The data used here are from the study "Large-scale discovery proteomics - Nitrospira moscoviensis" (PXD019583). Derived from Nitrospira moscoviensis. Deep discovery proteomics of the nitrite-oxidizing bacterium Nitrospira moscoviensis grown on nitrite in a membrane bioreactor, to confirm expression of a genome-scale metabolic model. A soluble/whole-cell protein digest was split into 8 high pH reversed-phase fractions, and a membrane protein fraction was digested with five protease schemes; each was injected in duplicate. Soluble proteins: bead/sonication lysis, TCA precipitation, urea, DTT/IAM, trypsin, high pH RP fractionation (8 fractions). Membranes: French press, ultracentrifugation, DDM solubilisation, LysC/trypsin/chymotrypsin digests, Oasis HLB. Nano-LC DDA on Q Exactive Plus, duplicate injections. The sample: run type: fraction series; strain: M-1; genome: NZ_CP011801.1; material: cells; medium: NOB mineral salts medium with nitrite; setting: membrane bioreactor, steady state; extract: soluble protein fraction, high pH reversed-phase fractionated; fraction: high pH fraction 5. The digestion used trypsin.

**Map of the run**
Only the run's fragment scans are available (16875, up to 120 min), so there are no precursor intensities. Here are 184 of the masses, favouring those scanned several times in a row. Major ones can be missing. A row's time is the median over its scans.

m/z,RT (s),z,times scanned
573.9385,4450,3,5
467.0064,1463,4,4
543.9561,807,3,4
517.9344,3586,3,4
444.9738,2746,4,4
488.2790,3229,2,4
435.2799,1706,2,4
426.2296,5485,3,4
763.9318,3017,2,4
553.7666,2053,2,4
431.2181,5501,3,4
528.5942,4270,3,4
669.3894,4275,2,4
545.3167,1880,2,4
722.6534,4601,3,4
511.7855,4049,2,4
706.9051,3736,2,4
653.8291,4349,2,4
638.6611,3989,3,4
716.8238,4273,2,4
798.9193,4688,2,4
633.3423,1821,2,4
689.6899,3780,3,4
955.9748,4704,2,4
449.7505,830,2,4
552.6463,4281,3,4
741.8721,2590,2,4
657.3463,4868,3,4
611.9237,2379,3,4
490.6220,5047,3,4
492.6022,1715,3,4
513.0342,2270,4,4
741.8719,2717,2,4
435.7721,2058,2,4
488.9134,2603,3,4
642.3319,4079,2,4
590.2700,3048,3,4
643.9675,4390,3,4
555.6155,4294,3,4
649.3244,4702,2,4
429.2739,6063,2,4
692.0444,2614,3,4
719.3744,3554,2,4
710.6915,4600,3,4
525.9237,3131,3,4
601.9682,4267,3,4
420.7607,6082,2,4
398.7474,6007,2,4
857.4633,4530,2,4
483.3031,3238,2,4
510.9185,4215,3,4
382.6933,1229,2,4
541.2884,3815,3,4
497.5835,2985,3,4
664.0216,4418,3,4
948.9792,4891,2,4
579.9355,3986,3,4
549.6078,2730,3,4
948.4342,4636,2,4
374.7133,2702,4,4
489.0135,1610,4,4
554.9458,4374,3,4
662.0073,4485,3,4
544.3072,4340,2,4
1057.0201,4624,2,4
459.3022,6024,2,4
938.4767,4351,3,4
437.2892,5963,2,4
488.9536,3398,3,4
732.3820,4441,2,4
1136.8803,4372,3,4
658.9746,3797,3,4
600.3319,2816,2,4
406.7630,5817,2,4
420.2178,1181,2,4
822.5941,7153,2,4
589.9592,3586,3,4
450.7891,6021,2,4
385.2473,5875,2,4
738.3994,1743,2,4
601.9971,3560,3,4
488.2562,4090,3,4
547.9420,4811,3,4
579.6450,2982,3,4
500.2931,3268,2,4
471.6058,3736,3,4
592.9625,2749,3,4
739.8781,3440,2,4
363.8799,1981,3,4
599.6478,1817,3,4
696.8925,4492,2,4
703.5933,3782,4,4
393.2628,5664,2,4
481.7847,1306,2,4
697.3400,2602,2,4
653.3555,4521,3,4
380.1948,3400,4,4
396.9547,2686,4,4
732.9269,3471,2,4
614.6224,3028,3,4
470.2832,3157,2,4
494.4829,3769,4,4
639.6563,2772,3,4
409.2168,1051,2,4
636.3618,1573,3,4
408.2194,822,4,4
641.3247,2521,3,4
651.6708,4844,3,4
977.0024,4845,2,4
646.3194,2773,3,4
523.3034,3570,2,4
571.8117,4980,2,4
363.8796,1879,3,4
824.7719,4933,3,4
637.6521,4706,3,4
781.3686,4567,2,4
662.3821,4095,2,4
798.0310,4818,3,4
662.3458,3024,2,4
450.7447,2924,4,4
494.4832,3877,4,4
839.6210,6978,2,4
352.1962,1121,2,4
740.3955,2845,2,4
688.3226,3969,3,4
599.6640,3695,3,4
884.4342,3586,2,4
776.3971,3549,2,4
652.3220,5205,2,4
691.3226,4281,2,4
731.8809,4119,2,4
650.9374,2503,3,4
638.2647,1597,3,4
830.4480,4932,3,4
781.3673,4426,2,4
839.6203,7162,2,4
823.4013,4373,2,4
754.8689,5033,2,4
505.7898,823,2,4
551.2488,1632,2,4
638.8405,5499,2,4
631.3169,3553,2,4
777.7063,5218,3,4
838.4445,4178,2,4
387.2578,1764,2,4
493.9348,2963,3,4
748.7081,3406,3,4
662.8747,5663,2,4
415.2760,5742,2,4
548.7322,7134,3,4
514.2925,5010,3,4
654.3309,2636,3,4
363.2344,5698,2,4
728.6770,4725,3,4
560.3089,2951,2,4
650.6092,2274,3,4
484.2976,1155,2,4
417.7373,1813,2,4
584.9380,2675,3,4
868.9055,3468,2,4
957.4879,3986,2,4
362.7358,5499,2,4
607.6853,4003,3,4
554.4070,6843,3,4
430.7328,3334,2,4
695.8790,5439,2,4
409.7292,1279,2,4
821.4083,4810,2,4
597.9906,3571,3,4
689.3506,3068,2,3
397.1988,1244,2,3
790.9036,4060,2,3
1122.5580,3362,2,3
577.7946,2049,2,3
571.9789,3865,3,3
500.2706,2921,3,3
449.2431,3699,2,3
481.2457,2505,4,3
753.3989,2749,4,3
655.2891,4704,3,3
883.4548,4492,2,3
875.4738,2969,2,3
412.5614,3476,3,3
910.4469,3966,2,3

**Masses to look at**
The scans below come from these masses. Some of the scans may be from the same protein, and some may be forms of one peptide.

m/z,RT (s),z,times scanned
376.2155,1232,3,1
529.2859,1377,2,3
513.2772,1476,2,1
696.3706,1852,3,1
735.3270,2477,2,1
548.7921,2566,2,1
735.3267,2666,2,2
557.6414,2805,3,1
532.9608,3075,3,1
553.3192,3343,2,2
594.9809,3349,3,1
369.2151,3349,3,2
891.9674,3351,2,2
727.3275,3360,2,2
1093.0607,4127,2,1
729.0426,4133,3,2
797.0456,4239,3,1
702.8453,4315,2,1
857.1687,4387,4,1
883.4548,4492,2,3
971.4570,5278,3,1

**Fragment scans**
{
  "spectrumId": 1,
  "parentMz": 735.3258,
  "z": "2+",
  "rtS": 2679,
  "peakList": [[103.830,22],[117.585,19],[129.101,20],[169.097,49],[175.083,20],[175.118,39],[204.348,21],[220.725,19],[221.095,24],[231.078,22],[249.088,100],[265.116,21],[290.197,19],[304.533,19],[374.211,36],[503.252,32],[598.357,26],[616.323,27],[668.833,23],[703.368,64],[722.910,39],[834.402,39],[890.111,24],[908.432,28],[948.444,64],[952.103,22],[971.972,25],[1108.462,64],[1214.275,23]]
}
Putative peptide: M[Oxidation]TLC[Carbamidomethyl]NMSIEAGAR
P(correct): 99%
Source protein: 3-isopropylmalate dehydratase large subunit (leuC, A0A0K2GK01)
Ions assigned:
ion	m/z
y1	175.118
y4	374.211
y5	503.252
y7	703.368
y8	834.402
y9	948.444
y10	1108.462
b2	249.088
b2-18	231.078
a2	221.095

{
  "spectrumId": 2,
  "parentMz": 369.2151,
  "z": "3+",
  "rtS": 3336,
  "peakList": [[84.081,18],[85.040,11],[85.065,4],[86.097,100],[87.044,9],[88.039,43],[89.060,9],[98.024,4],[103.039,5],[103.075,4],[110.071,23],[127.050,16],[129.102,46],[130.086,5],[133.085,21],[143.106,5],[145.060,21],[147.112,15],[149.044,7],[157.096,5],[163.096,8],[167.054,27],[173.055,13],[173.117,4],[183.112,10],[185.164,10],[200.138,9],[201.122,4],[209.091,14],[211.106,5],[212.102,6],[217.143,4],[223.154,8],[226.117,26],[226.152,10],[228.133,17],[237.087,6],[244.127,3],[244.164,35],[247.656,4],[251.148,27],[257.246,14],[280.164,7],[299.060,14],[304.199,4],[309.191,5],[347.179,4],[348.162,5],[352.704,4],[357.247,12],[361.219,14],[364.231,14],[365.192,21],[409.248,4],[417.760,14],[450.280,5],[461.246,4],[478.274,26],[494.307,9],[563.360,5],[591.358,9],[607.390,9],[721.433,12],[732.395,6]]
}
Putative peptide: DGVLNLHLPK
P(correct): 99%
Source protein: Heat shock protein, Hsp20 family (NITMOv2_2089, A0A0K2GC20)
Ions assigned:
ion	m/z
y1	147.112
y2	244.164
y3	357.247
y4	494.307
y4^2+	247.656
y5	607.390
y5^2+	304.199
y6	721.433
y6^2+	361.219
y7^2+	417.760
b2	173.055
y1-18	129.102
y1-17	130.086
y2-18	226.152
y6-17^2+	352.704
y7-17^2+	409.248
a1	88.039
a2	145.060
a3	244.127
internal GV	157.096
internal LN-28	200.138
internal LH-28	223.154
internal LN	228.133
internal LH	251.148
internal LHL	364.231
internal NLH	365.192
internal LNLH	478.274
K-17 immonium	84.081
L/I immonium	86.097
H immonium	110.071

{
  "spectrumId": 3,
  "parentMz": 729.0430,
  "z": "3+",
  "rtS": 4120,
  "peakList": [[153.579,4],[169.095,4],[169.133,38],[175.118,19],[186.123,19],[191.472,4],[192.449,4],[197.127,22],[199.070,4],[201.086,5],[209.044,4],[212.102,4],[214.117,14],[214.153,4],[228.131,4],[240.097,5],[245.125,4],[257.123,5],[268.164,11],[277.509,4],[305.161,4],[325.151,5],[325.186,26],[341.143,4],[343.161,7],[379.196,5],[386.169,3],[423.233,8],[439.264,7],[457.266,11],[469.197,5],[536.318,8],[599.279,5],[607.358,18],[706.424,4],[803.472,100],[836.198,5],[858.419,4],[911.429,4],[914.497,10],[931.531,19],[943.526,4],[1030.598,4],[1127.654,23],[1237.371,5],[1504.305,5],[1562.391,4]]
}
Putative peptide: NVEQQTAESAPVQPVALTFR
P(correct): 99%
Source protein: Uncharacterized protein (NITMOv2_0744, A0A0K2G8B8)
Ions assigned:
ion	m/z
y1	175.118
y3	423.233
y4	536.318
y5	607.358
y6	706.424
y7	803.472
y8	931.531
y9	1030.598
y10	1127.654
b2	214.117
b3	343.161
b5	599.279
y2-17	305.161
y8-17	914.497
y8-18^2+	457.266
b3-18	325.151
a2	186.123
internal AP	169.095
internal PV-28	169.133
internal PV	197.127
internal AE	201.086
internal VQ	228.131
internal QQ	257.123
internal APV	268.164
internal PVQ	325.186

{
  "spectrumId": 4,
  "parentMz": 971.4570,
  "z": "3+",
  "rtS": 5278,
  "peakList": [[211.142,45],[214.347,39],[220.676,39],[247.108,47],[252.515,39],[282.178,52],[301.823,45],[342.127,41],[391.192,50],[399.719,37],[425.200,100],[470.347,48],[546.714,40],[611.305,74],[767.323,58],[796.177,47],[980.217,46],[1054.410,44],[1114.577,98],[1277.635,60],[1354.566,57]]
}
Putative peptide: VM[Oxidation]ESAVEHNPDEPLAYYNLISVYDK
P(correct): 90%
Source protein: Uncharacterized protein (NITMOv2_3620, A0A0K2GHC3)
Ions assigned:
ion	m/z
y3	425.200
y5	611.305
y9	1114.577
y10	1277.635
b2	247.108
b12	1354.566
internal PLA	282.178
internal PDE	342.127

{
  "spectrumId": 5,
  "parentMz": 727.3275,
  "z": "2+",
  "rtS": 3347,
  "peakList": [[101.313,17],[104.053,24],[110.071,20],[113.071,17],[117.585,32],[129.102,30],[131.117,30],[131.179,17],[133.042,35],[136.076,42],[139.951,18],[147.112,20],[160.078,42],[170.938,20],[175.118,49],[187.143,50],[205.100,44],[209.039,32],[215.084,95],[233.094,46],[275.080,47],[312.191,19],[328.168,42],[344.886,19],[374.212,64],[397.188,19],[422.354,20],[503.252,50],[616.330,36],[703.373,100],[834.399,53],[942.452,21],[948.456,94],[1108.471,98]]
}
Relative to scan 1, this peptide measures about 16.00 Da lighter. Shared peaks include that scan's y1, y4, y5, y7, y8, y9 and y10. Moved by the same mass: scan 1's b2 to 233.094.
Putative peptide: MTLC[Carbamidomethyl]NMSIEAGAR
P(correct): 99%
Source protein: 3-isopropylmalate dehydratase large subunit (leuC, A0A0K2GK01)
Ions assigned:
ion	m/z
y1	175.118
y4	374.212
y5	503.252
y6	616.330
y7	703.373
y8	834.399
y9	948.456
y10	1108.471
b2	233.094
b2-18	215.084
b3-18	328.168
a2	205.100
internal C[Carbamidomethyl]N	275.080
M immonium	104.053
C(cam) immonium	133.042

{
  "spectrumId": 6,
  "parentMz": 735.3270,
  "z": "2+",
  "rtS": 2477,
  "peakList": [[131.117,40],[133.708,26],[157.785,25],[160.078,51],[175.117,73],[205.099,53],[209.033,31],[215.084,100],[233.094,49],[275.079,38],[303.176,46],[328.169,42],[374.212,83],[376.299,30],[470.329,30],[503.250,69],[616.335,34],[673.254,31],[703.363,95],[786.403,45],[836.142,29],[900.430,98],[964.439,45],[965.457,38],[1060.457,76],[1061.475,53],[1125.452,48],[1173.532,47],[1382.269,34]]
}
The same precursor as scan 1, but 3 min earlier. A modification may sit on another residue here, which would move the fragments between the two sites. The peaks in common include scan 1's y1, y4, y5 and y7.
Putative peptide: MTLC[Carbamidomethyl]NM[Oxidation]SIEAGAR
P(correct): 99%
Source protein: 3-isopropylmalate dehydratase large subunit (leuC, A0A0K2GK01)
Ions assigned:
ion	m/z
y1	175.117
y3	303.176
y4	374.212
y5	503.250
y6	616.335
y7	703.363
y9	964.439
b2	233.094
y8-64	786.403
b2-18	215.084
b3-18	328.169
a2	205.099
internal C[Carbamidomethyl]N	275.079

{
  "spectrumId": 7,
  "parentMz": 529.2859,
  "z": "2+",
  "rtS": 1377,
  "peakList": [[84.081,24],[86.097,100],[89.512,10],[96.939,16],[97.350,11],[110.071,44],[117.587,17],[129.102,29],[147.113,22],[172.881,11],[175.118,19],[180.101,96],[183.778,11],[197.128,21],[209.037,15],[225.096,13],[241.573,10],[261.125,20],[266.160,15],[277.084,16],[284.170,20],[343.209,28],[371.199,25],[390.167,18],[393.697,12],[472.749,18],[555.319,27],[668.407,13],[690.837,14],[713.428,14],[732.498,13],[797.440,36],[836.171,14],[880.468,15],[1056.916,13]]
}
Putative peptide: LM[Oxidation]EIALSHK
P(correct): 99%
Source protein: Uncharacterized protein (NITMOv2_3620, A0A0K2GHC3)
Ions assigned:
ion	m/z
y1	147.113
y2	284.170
y3	371.199
y5	555.319
y6	668.407
y7	797.440
y8^2+	472.749
b2	261.125
b3	390.167
y1-18	129.102
y2-18	266.160
b2-64	197.128
internal SH	225.096
internal M[Oxidation]E	277.084
K-17 immonium	84.081
L/I immonium	86.097
H immonium	110.071

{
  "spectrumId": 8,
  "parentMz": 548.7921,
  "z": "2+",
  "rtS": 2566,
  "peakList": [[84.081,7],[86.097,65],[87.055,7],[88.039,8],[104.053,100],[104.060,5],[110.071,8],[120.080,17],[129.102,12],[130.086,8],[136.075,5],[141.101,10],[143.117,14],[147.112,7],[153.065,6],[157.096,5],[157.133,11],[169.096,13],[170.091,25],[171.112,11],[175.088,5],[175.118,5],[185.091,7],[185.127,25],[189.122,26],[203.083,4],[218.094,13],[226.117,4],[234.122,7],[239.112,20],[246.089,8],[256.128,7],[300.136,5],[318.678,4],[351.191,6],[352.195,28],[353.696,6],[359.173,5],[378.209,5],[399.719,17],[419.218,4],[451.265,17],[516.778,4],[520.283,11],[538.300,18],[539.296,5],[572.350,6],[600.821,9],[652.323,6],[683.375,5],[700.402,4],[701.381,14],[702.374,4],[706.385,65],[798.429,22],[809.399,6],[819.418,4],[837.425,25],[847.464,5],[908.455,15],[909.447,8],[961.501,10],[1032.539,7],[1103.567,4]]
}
Putative peptide: THLVSPAMAVA
P(correct): 99%
Source protein: 3-isopropylmalate dehydratase large subunit (leuC, A0A0K2GK01)
Ions assigned:
ion	m/z
y2	189.122
b2	239.112
b3	352.195
b4	451.265
b5	538.300
b7	706.385
b7^2+	353.696
b8	837.425
b8^2+	419.218
b9	908.455
y2-18	171.112
b5-18	520.283
b8-18	819.418
internal PA-28	141.101
internal SP-28	157.096
internal PA	169.096
internal AM-28	175.088
internal SP	185.091
internal AM	203.083
internal SPA	256.128
internal PAM	300.136
L/I immonium	86.097
M immonium	104.053
H immonium	110.071

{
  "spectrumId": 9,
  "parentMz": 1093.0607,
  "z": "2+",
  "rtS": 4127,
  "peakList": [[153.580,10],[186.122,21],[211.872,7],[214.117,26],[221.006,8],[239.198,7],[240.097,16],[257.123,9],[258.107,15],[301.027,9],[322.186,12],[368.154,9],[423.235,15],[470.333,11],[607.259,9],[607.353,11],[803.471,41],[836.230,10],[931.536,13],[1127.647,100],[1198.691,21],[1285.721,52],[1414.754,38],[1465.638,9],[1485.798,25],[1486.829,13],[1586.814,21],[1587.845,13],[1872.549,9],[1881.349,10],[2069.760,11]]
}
The same neutral mass as scan 3, at another charge and at about the same time. Recurring here: that scan's b2, y3, y5, y7, y8 and y10.
Putative peptide: NVEQQTAESAPVQPVALTFR
P(correct): 99%
Source protein: Uncharacterized protein (NITMOv2_0744, A0A0K2G8B8)
Ions assigned:
ion	m/z
y2	322.186
y3	423.235
y5	607.353
y7	803.471
y8	931.536
y10	1127.647
y11	1198.691
y12	1285.721
y13	1414.754
y14	1485.798
b2	214.117
a2	186.122
internal EQ-18	240.097
internal QQ	257.123
internal EQ	258.107

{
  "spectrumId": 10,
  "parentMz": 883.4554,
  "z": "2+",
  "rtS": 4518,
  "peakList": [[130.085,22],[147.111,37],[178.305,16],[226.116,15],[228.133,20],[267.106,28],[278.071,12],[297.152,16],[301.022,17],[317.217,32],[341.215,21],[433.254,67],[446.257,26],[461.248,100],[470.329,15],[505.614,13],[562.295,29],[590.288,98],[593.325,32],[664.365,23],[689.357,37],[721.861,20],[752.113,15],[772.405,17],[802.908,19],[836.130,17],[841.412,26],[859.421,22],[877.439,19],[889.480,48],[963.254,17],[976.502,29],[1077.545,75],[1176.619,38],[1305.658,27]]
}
Putative peptide: [Gln->pyro-Glu]-QLVHEVTSPQAFEGLK
P(correct): 99%
Source protein: 3-isopropylmalate dehydratase large subunit (leuC, A0A0K2GK01)
Ions assigned:
ion	m/z
y1	147.111
y3	317.217
y4	446.257
y5	593.325
y6	664.365
y8	889.480
y9	976.502
y10	1077.545
y11	1176.619
y12	1305.658
y13^2+	721.861
b4	461.248
b5	590.288
b6	689.357
b8	877.439
y1-17	130.085
b8-18	859.421
a4	433.254
a5	562.295
internal PQ	226.116
internal HE	267.106
internal PQA	297.152

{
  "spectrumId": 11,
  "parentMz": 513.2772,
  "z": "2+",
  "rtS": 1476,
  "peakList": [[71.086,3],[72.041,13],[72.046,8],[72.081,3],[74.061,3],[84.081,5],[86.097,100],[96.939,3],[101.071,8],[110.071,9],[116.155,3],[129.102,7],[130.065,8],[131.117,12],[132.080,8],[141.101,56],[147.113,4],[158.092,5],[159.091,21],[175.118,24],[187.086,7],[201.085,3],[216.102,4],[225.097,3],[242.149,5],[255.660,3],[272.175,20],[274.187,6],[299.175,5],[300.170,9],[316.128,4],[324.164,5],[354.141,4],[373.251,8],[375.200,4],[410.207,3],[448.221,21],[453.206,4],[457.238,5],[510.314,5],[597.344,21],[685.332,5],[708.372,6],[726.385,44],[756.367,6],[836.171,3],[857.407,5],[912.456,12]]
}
Putative peptide: IWESHVVR
P(correct): 99%
Source protein: 3-isopropylmalate dehydratase large subunit (leuC, A0A0K2GK01)
Ions assigned:
ion	m/z
y1	175.118
y2	274.187
y3	373.251
y4	510.314
y4^2+	255.660
y5	597.344
y5^2+	299.175
y6	726.385
y7	912.456
b2	300.170
y1-17	158.092
y6-18	708.372
y7-17^2+	448.221
a2	272.175
internal SH	225.097
internal WE	316.128
internal SHV	324.164
internal ESH	354.141
internal ESHV	453.206
V immonium	72.081
L/I immonium	86.097
H immonium	110.071
W immonium	159.091

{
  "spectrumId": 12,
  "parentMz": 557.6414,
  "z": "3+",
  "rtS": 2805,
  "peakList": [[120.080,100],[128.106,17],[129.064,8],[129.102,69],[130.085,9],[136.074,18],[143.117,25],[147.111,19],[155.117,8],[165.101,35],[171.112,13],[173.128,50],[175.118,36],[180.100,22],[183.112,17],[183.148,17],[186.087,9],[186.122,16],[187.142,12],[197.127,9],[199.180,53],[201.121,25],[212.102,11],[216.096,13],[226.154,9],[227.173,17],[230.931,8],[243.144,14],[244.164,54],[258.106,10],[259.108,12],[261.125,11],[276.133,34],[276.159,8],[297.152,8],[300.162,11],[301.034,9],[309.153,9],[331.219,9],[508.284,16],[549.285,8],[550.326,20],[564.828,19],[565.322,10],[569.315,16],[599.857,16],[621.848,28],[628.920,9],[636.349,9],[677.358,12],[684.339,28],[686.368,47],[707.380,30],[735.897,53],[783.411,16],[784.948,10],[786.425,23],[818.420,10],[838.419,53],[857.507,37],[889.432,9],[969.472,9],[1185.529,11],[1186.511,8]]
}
Putative peptide: VTVENGVLTLQGERR
P(correct): 99%
Source protein: Heat shock protein, Hsp20 family (NITMOv2_2089, A0A0K2GC20)
Ions assigned:
ion	m/z
y1	175.118
y2	331.219
y10^2+	564.828
y11^2+	621.848
y12^2+	686.368
y13^2+	735.897
y14^2+	786.425
b2	201.121
y12-18^2+	677.358
b2-18	183.112
a2	173.128

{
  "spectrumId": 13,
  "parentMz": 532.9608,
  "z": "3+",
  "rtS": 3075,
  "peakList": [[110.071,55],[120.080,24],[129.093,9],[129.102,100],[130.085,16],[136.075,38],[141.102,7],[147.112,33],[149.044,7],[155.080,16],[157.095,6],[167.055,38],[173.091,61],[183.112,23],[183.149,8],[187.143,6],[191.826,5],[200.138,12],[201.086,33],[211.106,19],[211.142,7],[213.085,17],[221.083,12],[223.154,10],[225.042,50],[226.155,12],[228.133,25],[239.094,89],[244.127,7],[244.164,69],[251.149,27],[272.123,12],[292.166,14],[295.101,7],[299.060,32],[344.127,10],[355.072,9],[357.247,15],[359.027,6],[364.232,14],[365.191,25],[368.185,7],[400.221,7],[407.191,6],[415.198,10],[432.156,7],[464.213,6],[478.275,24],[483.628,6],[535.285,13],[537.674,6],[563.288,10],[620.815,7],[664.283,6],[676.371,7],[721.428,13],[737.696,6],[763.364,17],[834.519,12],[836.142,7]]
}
Relative to scan 2, this peptide measures about 491.24 Da heavier. Shared peaks include scan 2's y1, y2, y3 and y6. Shifted by that mass: scan 2's b2 to 664.283 (b6 here).
Putative peptide: AEYKDGVLNLHLPK
P(correct): 99%
Source protein: Heat shock protein, Hsp20 family (NITMOv2_2089, A0A0K2GC20)
Ions assigned:
ion	m/z
y1	147.112
y2	244.164
y3	357.247
y6	721.428
y7	834.519
b2	201.086
b6	664.283
b7	763.364
b11^2+	620.815
y1-18	129.102
y1-17	130.085
y2-18	226.155
a2	173.091
internal DGV	272.123
internal LHL	364.232
internal NLH	365.191
internal YKD	407.191
internal YKDG	464.213
internal LNLH	478.275
H immonium	110.071
Y immonium	136.075

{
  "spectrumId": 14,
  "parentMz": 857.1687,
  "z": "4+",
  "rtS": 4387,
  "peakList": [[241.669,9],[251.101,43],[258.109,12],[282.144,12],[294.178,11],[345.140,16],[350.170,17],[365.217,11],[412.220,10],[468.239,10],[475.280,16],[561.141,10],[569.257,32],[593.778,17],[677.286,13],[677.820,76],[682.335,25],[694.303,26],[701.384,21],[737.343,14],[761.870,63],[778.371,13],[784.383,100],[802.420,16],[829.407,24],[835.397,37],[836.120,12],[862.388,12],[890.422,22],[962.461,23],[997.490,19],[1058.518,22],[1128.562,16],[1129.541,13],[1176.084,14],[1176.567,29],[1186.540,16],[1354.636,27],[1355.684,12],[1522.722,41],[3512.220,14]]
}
Putative peptide: not identified

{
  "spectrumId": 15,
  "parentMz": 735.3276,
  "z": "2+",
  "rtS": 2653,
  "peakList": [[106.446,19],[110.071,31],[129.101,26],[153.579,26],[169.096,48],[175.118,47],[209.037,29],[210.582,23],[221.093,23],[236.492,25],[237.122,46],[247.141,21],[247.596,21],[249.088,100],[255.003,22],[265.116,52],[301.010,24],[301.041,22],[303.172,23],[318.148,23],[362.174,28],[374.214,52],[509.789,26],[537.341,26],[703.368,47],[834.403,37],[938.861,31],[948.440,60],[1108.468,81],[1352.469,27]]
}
The same precursor as scan 6, but 3 min later. A modification may sit on another residue here, which would move the fragments between the two sites. Shared peaks include scan 6's y1, y3, y4 and y7.
Putative peptide: M[Oxidation]TLC[Carbamidomethyl]NMSIEAGAR
P(correct): 99%
Source protein: 3-isopropylmalate dehydratase large subunit (leuC, A0A0K2GK01)
Ions assigned:
ion	m/z
y1	175.118
y3	303.172
y4	374.214
y7	703.368
y8	834.403
y9	948.440
y10	1108.468
b2	249.088
b3	362.174
a2	221.093

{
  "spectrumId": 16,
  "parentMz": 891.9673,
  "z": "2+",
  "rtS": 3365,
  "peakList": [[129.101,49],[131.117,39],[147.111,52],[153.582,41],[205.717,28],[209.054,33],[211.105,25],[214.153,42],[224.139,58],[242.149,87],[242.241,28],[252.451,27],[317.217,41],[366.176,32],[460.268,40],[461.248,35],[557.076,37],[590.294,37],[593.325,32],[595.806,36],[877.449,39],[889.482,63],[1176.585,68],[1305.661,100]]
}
Against scan 10, this peptide measures about 17.02 Da heavier. The peaks in common include scan 10's y1, y3, y5, y8 and y12.
Putative peptide: QLVHEVTSPQAFEGLK
P(correct): 90%
Source protein: 3-isopropylmalate dehydratase large subunit (leuC, A0A0K2GK01)
Ions assigned:
ion	m/z
y1	147.111
y3	317.217
y5	593.325
y8	889.482
y12	1305.661
b2	242.149
b11^2+	595.806
y1-18	129.101
b2-18	224.139
b4-18	460.268
b4-17	461.248
b5-17	590.294
b8-17	877.449
a2	214.153
internal VHE	366.176

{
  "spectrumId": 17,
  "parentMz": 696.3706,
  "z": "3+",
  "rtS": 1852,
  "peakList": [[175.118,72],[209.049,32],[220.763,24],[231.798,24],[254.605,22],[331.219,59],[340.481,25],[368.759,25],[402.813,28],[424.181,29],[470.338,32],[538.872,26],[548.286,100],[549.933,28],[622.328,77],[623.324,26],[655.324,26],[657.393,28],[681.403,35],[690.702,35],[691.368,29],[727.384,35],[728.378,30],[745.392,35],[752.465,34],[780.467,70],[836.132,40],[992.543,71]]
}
Putative peptide: RPAATLAVPDHNVPTTDRR
P(correct): 90%
Source protein: 3-isopropylmalate dehydratase large subunit (leuC, A0A0K2GK01)
Ions assigned:
ion	m/z
y1	175.118
y2	331.219
y6	745.392
y9^2+	548.286
b7	681.403
b8	780.467
b10	992.543
b12^2+	622.328
y6-18	727.384
y6-17	728.378
p-17^3+	690.702

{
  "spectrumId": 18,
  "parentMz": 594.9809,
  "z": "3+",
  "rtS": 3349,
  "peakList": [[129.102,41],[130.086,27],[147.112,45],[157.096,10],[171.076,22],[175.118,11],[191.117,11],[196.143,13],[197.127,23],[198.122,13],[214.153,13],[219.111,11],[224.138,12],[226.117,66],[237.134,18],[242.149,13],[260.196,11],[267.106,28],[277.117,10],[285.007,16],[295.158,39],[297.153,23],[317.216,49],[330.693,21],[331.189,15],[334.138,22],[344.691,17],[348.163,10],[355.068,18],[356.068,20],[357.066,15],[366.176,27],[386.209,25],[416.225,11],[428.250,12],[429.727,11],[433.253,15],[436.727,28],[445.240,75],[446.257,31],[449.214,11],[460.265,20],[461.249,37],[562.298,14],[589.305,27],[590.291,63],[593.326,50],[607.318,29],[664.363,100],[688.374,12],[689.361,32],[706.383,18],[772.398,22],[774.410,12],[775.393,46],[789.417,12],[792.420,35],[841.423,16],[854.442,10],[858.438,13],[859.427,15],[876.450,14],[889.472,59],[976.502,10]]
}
Same neutral mass as scan 16, at another charge and at about the same time. Recurring here: that scan's b2, y1, y3, y5 and y8.
Putative peptide: QLVHEVTSPQAFEGLK
P(correct): 99%
Source protein: 3-isopropylmalate dehydratase large subunit (leuC, A0A0K2GK01)
Ions assigned:
ion	m/z
y1	147.112
y2	260.196
y3	317.216
y4	446.257
y5	593.326
y6	664.363
y7	792.420
y8	889.472
y8^2+	445.240
y9	976.502
b2	242.149
b5	607.318
b6	706.383
y1-18	129.102
y1-17	130.086
y4-18	428.250
y7-18	774.410
y7-17	775.393
y8-17^2+	436.727
b2-18	224.138
b4-18	460.265
b4-17	461.249
b5-17	590.291
b5-18^2+	295.158
b6-18	688.374
b6-17	689.361
b6-18^2+	344.691
b7-18	789.417
b8-18	876.450
a2	214.153
p-17^3+	589.305
internal AF-28	191.117
internal PQ-28	198.122
internal AF	219.111
internal PQ	226.117
internal VH	237.134
internal HE	267.106
internal FE	277.117
internal PQA	297.153
internal FEG	334.138
internal VHE-18	348.163
internal VHE	366.176

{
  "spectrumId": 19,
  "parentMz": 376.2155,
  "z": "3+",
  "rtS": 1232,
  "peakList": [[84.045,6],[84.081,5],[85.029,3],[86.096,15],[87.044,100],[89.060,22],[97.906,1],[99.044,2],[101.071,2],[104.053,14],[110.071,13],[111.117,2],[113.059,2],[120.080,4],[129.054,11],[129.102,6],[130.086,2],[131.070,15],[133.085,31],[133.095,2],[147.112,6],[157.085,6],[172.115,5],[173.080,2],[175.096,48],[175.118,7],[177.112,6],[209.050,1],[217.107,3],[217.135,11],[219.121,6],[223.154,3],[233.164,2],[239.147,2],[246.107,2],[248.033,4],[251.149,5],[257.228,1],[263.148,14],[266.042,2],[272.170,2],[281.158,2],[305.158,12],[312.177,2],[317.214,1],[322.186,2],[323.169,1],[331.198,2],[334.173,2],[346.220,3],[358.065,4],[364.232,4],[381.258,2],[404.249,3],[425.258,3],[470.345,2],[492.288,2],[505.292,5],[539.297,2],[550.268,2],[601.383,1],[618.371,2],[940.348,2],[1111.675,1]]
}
Putative peptide: not identified

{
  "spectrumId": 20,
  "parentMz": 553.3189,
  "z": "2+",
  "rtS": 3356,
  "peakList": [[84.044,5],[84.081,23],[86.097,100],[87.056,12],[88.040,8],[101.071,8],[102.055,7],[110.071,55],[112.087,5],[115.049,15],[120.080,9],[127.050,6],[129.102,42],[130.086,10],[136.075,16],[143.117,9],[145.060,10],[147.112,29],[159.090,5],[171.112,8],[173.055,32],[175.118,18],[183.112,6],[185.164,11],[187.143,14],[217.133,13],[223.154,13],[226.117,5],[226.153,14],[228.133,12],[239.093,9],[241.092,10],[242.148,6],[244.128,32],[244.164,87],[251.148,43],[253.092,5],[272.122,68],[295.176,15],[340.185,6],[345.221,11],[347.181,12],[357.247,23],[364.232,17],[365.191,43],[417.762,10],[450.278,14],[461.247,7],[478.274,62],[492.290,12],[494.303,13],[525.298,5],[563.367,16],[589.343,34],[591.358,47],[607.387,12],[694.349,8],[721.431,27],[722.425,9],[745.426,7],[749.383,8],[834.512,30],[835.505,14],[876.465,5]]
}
The same neutral mass as scan 2, in a different charge state and at about the same time. Recurring here: that scan's b2, y1, y2, y3, y4, y5, y6 and y7^2+.
Putative peptide: DGVLNLHLPK
P(correct): 99%
Source protein: Heat shock protein, Hsp20 family (NITMOv2_2089, A0A0K2GC20)
Ions assigned:
ion	m/z
y1	147.112
y2	244.164
y3	357.247
y4	494.303
y5	607.387
y6	721.431
y7	834.512
y7^2+	417.762
b2	173.055
b3	272.122
b7	749.383
y1-18	129.102
y1-17	130.086
y2-18	226.153
a1	88.040
a2	145.060
a3	244.128
internal LH-28	223.154
internal LN	228.133
internal LH	251.148
internal LHL	364.232
internal NLH	365.191
internal LNLH	478.274
K-17 immonium	84.081
L/I immonium	86.097
N immonium	87.056
H immonium	110.071
Likely co-fragmented peptide: GGGEASAHDMGVPFLGR (3+), giving b2 115.049, y1 175.118, y3 345.221, y4 492.290, y5 589.343, y7 745.426, y8 876.465

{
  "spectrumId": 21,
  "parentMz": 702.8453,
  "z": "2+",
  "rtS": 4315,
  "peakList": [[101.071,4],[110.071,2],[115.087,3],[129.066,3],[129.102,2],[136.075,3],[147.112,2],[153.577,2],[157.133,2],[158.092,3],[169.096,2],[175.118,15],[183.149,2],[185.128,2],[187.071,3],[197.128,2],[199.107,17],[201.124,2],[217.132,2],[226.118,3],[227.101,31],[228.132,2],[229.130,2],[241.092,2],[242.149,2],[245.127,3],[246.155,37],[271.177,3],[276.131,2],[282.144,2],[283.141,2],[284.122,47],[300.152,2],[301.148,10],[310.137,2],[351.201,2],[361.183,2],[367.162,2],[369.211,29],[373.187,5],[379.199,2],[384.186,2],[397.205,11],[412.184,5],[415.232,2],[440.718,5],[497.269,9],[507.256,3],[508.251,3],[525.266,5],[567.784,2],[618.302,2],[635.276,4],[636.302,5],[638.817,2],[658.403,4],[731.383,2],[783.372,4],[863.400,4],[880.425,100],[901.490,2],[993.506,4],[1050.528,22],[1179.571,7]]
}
Putative peptide: GAPEGLPFQFDAR
P(correct): 99%
Source protein: Nucleotidyltransferase (NITMOv2_2522, A0A0K2GDB0)
Ions assigned:
ion	m/z
y1	175.118
y2	246.155
y3	361.183
y4	508.251
y5	636.302
y6	783.372
y7	880.425
y7^2+	440.718
y8	993.506
y8^2+	497.269
y9	1050.528
y10	1179.571
y11^2+	638.817
b2	129.066
b3	226.118
b5	412.184
b6	525.266
y1-17	158.092
y2-17	229.130
y5-18	618.302
y7-17	863.400
b6-18	507.256
a2	101.071
a5	384.186
internal AP	169.096
internal EG	187.071
internal PE-28	199.107
internal PF-28	217.132
internal PE	227.101
internal PF	245.127
internal FQ	276.131
internal EGL-18	282.144
internal PEG	284.122
internal EGL	300.152
internal PFQ	373.187
internal PEGL	397.205
internal GLPF	415.232
internal PFQFD	635.276

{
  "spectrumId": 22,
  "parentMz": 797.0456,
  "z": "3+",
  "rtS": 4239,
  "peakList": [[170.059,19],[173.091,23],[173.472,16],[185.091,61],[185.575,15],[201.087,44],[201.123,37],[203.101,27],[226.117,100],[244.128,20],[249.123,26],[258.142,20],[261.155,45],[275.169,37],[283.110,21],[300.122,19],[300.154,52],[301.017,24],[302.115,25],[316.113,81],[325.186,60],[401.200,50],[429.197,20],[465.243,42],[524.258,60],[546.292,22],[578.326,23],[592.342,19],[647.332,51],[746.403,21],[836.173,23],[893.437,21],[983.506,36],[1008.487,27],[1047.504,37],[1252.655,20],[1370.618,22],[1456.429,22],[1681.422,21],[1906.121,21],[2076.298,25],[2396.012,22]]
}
Putative peptide: AEDIAPQVSWGTSPGM[Oxidation]VTGVDQK
P(correct): 90%
Source protein: 3-isopropylmalate dehydratase large subunit (leuC, A0A0K2GK01)
Ions assigned:
ion	m/z
y2	275.169
y5	546.292
y6	647.332
y7	746.403
y8	893.437
y10	1047.504
y10^2+	524.258
b2	201.087
b3	316.113
b4	429.197
y2-17	258.142
y10-64	983.506
a2	173.091
a4	401.200
internal DIA	300.154
internal PGM[Oxidation]	302.115
internal PQV	325.186

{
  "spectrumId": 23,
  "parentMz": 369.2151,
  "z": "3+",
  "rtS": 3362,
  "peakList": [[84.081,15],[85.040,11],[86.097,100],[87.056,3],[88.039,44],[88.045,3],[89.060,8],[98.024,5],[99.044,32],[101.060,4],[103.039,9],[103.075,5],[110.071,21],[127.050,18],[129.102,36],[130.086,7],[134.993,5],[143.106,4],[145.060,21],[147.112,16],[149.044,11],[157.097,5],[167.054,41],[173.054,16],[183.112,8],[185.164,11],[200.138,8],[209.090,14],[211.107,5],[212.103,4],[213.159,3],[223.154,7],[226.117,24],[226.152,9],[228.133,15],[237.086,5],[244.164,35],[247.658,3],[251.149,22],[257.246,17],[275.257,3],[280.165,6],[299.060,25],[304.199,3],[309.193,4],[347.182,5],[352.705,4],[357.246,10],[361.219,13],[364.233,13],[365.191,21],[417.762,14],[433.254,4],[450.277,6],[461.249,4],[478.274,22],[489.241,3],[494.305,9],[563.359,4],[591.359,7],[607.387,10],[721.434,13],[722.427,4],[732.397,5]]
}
Same precursor as scan 2 and at about the same time. Recurring here: that scan's y3, y4, y4^2+, y5, y5^2+, y6, y6^2+ and y7^2+.
Putative peptide: DGVLNLHLPK
P(correct): 99%
Source protein: Heat shock protein, Hsp20 family (NITMOv2_2089, A0A0K2GC20)
Ions assigned:
ion	m/z
y1	147.112
y2	244.164
y3	357.246
y4	494.305
y4^2+	247.658
y5	607.387
y5^2+	304.199
y6	721.434
y6^2+	361.219
y7^2+	417.762
b2	173.054
y1-18	129.102
y1-17	130.086
y2-18	226.152
y6-17^2+	352.705
a1	88.039
a2	145.060
internal GV	157.097
internal VL-28	185.164
internal LN-28	200.138
internal VL	213.159
internal LH-28	223.154
internal LN	228.133
internal LH	251.149
internal LHL	364.233
internal NLH	365.191
internal LNLH	478.274
K-17 immonium	84.081
L/I immonium	86.097
N immonium	87.056
H immonium	110.071

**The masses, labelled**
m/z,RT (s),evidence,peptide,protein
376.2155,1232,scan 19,no label,-
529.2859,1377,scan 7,LM[Oxidation]EIALSHK,Uncharacterized protein (A0A0K2GHC3)
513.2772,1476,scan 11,IWESHVVR,leuC
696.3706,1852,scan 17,RPAATLAVPDHNVPTTDRR,leuC
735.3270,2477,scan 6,MTLC[Carbamidomethyl]NM[Oxidation]SIEAGAR,leuC
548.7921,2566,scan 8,THLVSPAMAVA,leuC
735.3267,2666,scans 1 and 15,M[Oxidation]TLC[Carbamidomethyl]NMSIEAGAR,leuC
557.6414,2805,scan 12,VTVENGVLTLQGERR,"Heat shock protein, Hsp20 family (A0A0K2GC20)"
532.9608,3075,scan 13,AEYKDGVLNLHLPK,"Heat shock protein, Hsp20 family (A0A0K2GC20)"
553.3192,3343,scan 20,DGVLNLHLPK,"Heat shock protein, Hsp20 family (A0A0K2GC20)"
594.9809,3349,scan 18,QLVHEVTSPQAFEGLK,leuC
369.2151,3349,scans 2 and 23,DGVLNLHLPK,"Heat shock protein, Hsp20 family (A0A0K2GC20)"
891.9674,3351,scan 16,QLVHEVTSPQAFEGLK,leuC
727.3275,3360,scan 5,MTLC[Carbamidomethyl]NMSIEAGAR,leuC
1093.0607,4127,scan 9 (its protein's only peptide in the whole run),NVEQQTAESAPVQPVALTFR,Uncharacterized protein (A0A0K2G8B8) (rests on one peptide)
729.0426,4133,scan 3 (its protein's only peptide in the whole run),NVEQQTAESAPVQPVALTFR,Uncharacterized protein (A0A0K2G8B8) (rests on one peptide)
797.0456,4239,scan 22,AEDIAPQVSWGTSPGM[Oxidation]VTGVDQK,leuC
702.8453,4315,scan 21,GAPEGLPFQFDAR,Nucleotidyltransferase (A0A0K2GDB0)
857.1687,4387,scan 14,no label,-
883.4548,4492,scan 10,[Gln->pyro-Glu]-QLVHEVTSPQAFEGLK,leuC
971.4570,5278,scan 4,VM[Oxidation]ESAVEHNPDEPLAYYNLISVYDK,Uncharacterized protein (A0A0K2GHC3)

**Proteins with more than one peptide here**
- Scans 1, 5, 6, 8, 10, 11, 15, 16, 17, 18 and 22: 6 peptides of 3-isopropylmalate dehydratase large subunit (leuC, A0A0K2GK01). These scans cover residues 10-17, 31-46, 54-72, 218-230, 282-304 and 443-453 of its 467 residues.
- Scans 2, 12, 13, 20 and 23: 3 peptides of Heat shock protein, Hsp20 family (NITMOv2_2089, A0A0K2GC20). These scans cover residues 70-84 and 121-134 of its 148 residues.
- Scans 4 and 7: 2 peptides of Uncharacterized protein (NITMOv2_3620, A0A0K2GHC3). These scans cover residues 202-210 and 218-242 of its 270 residues.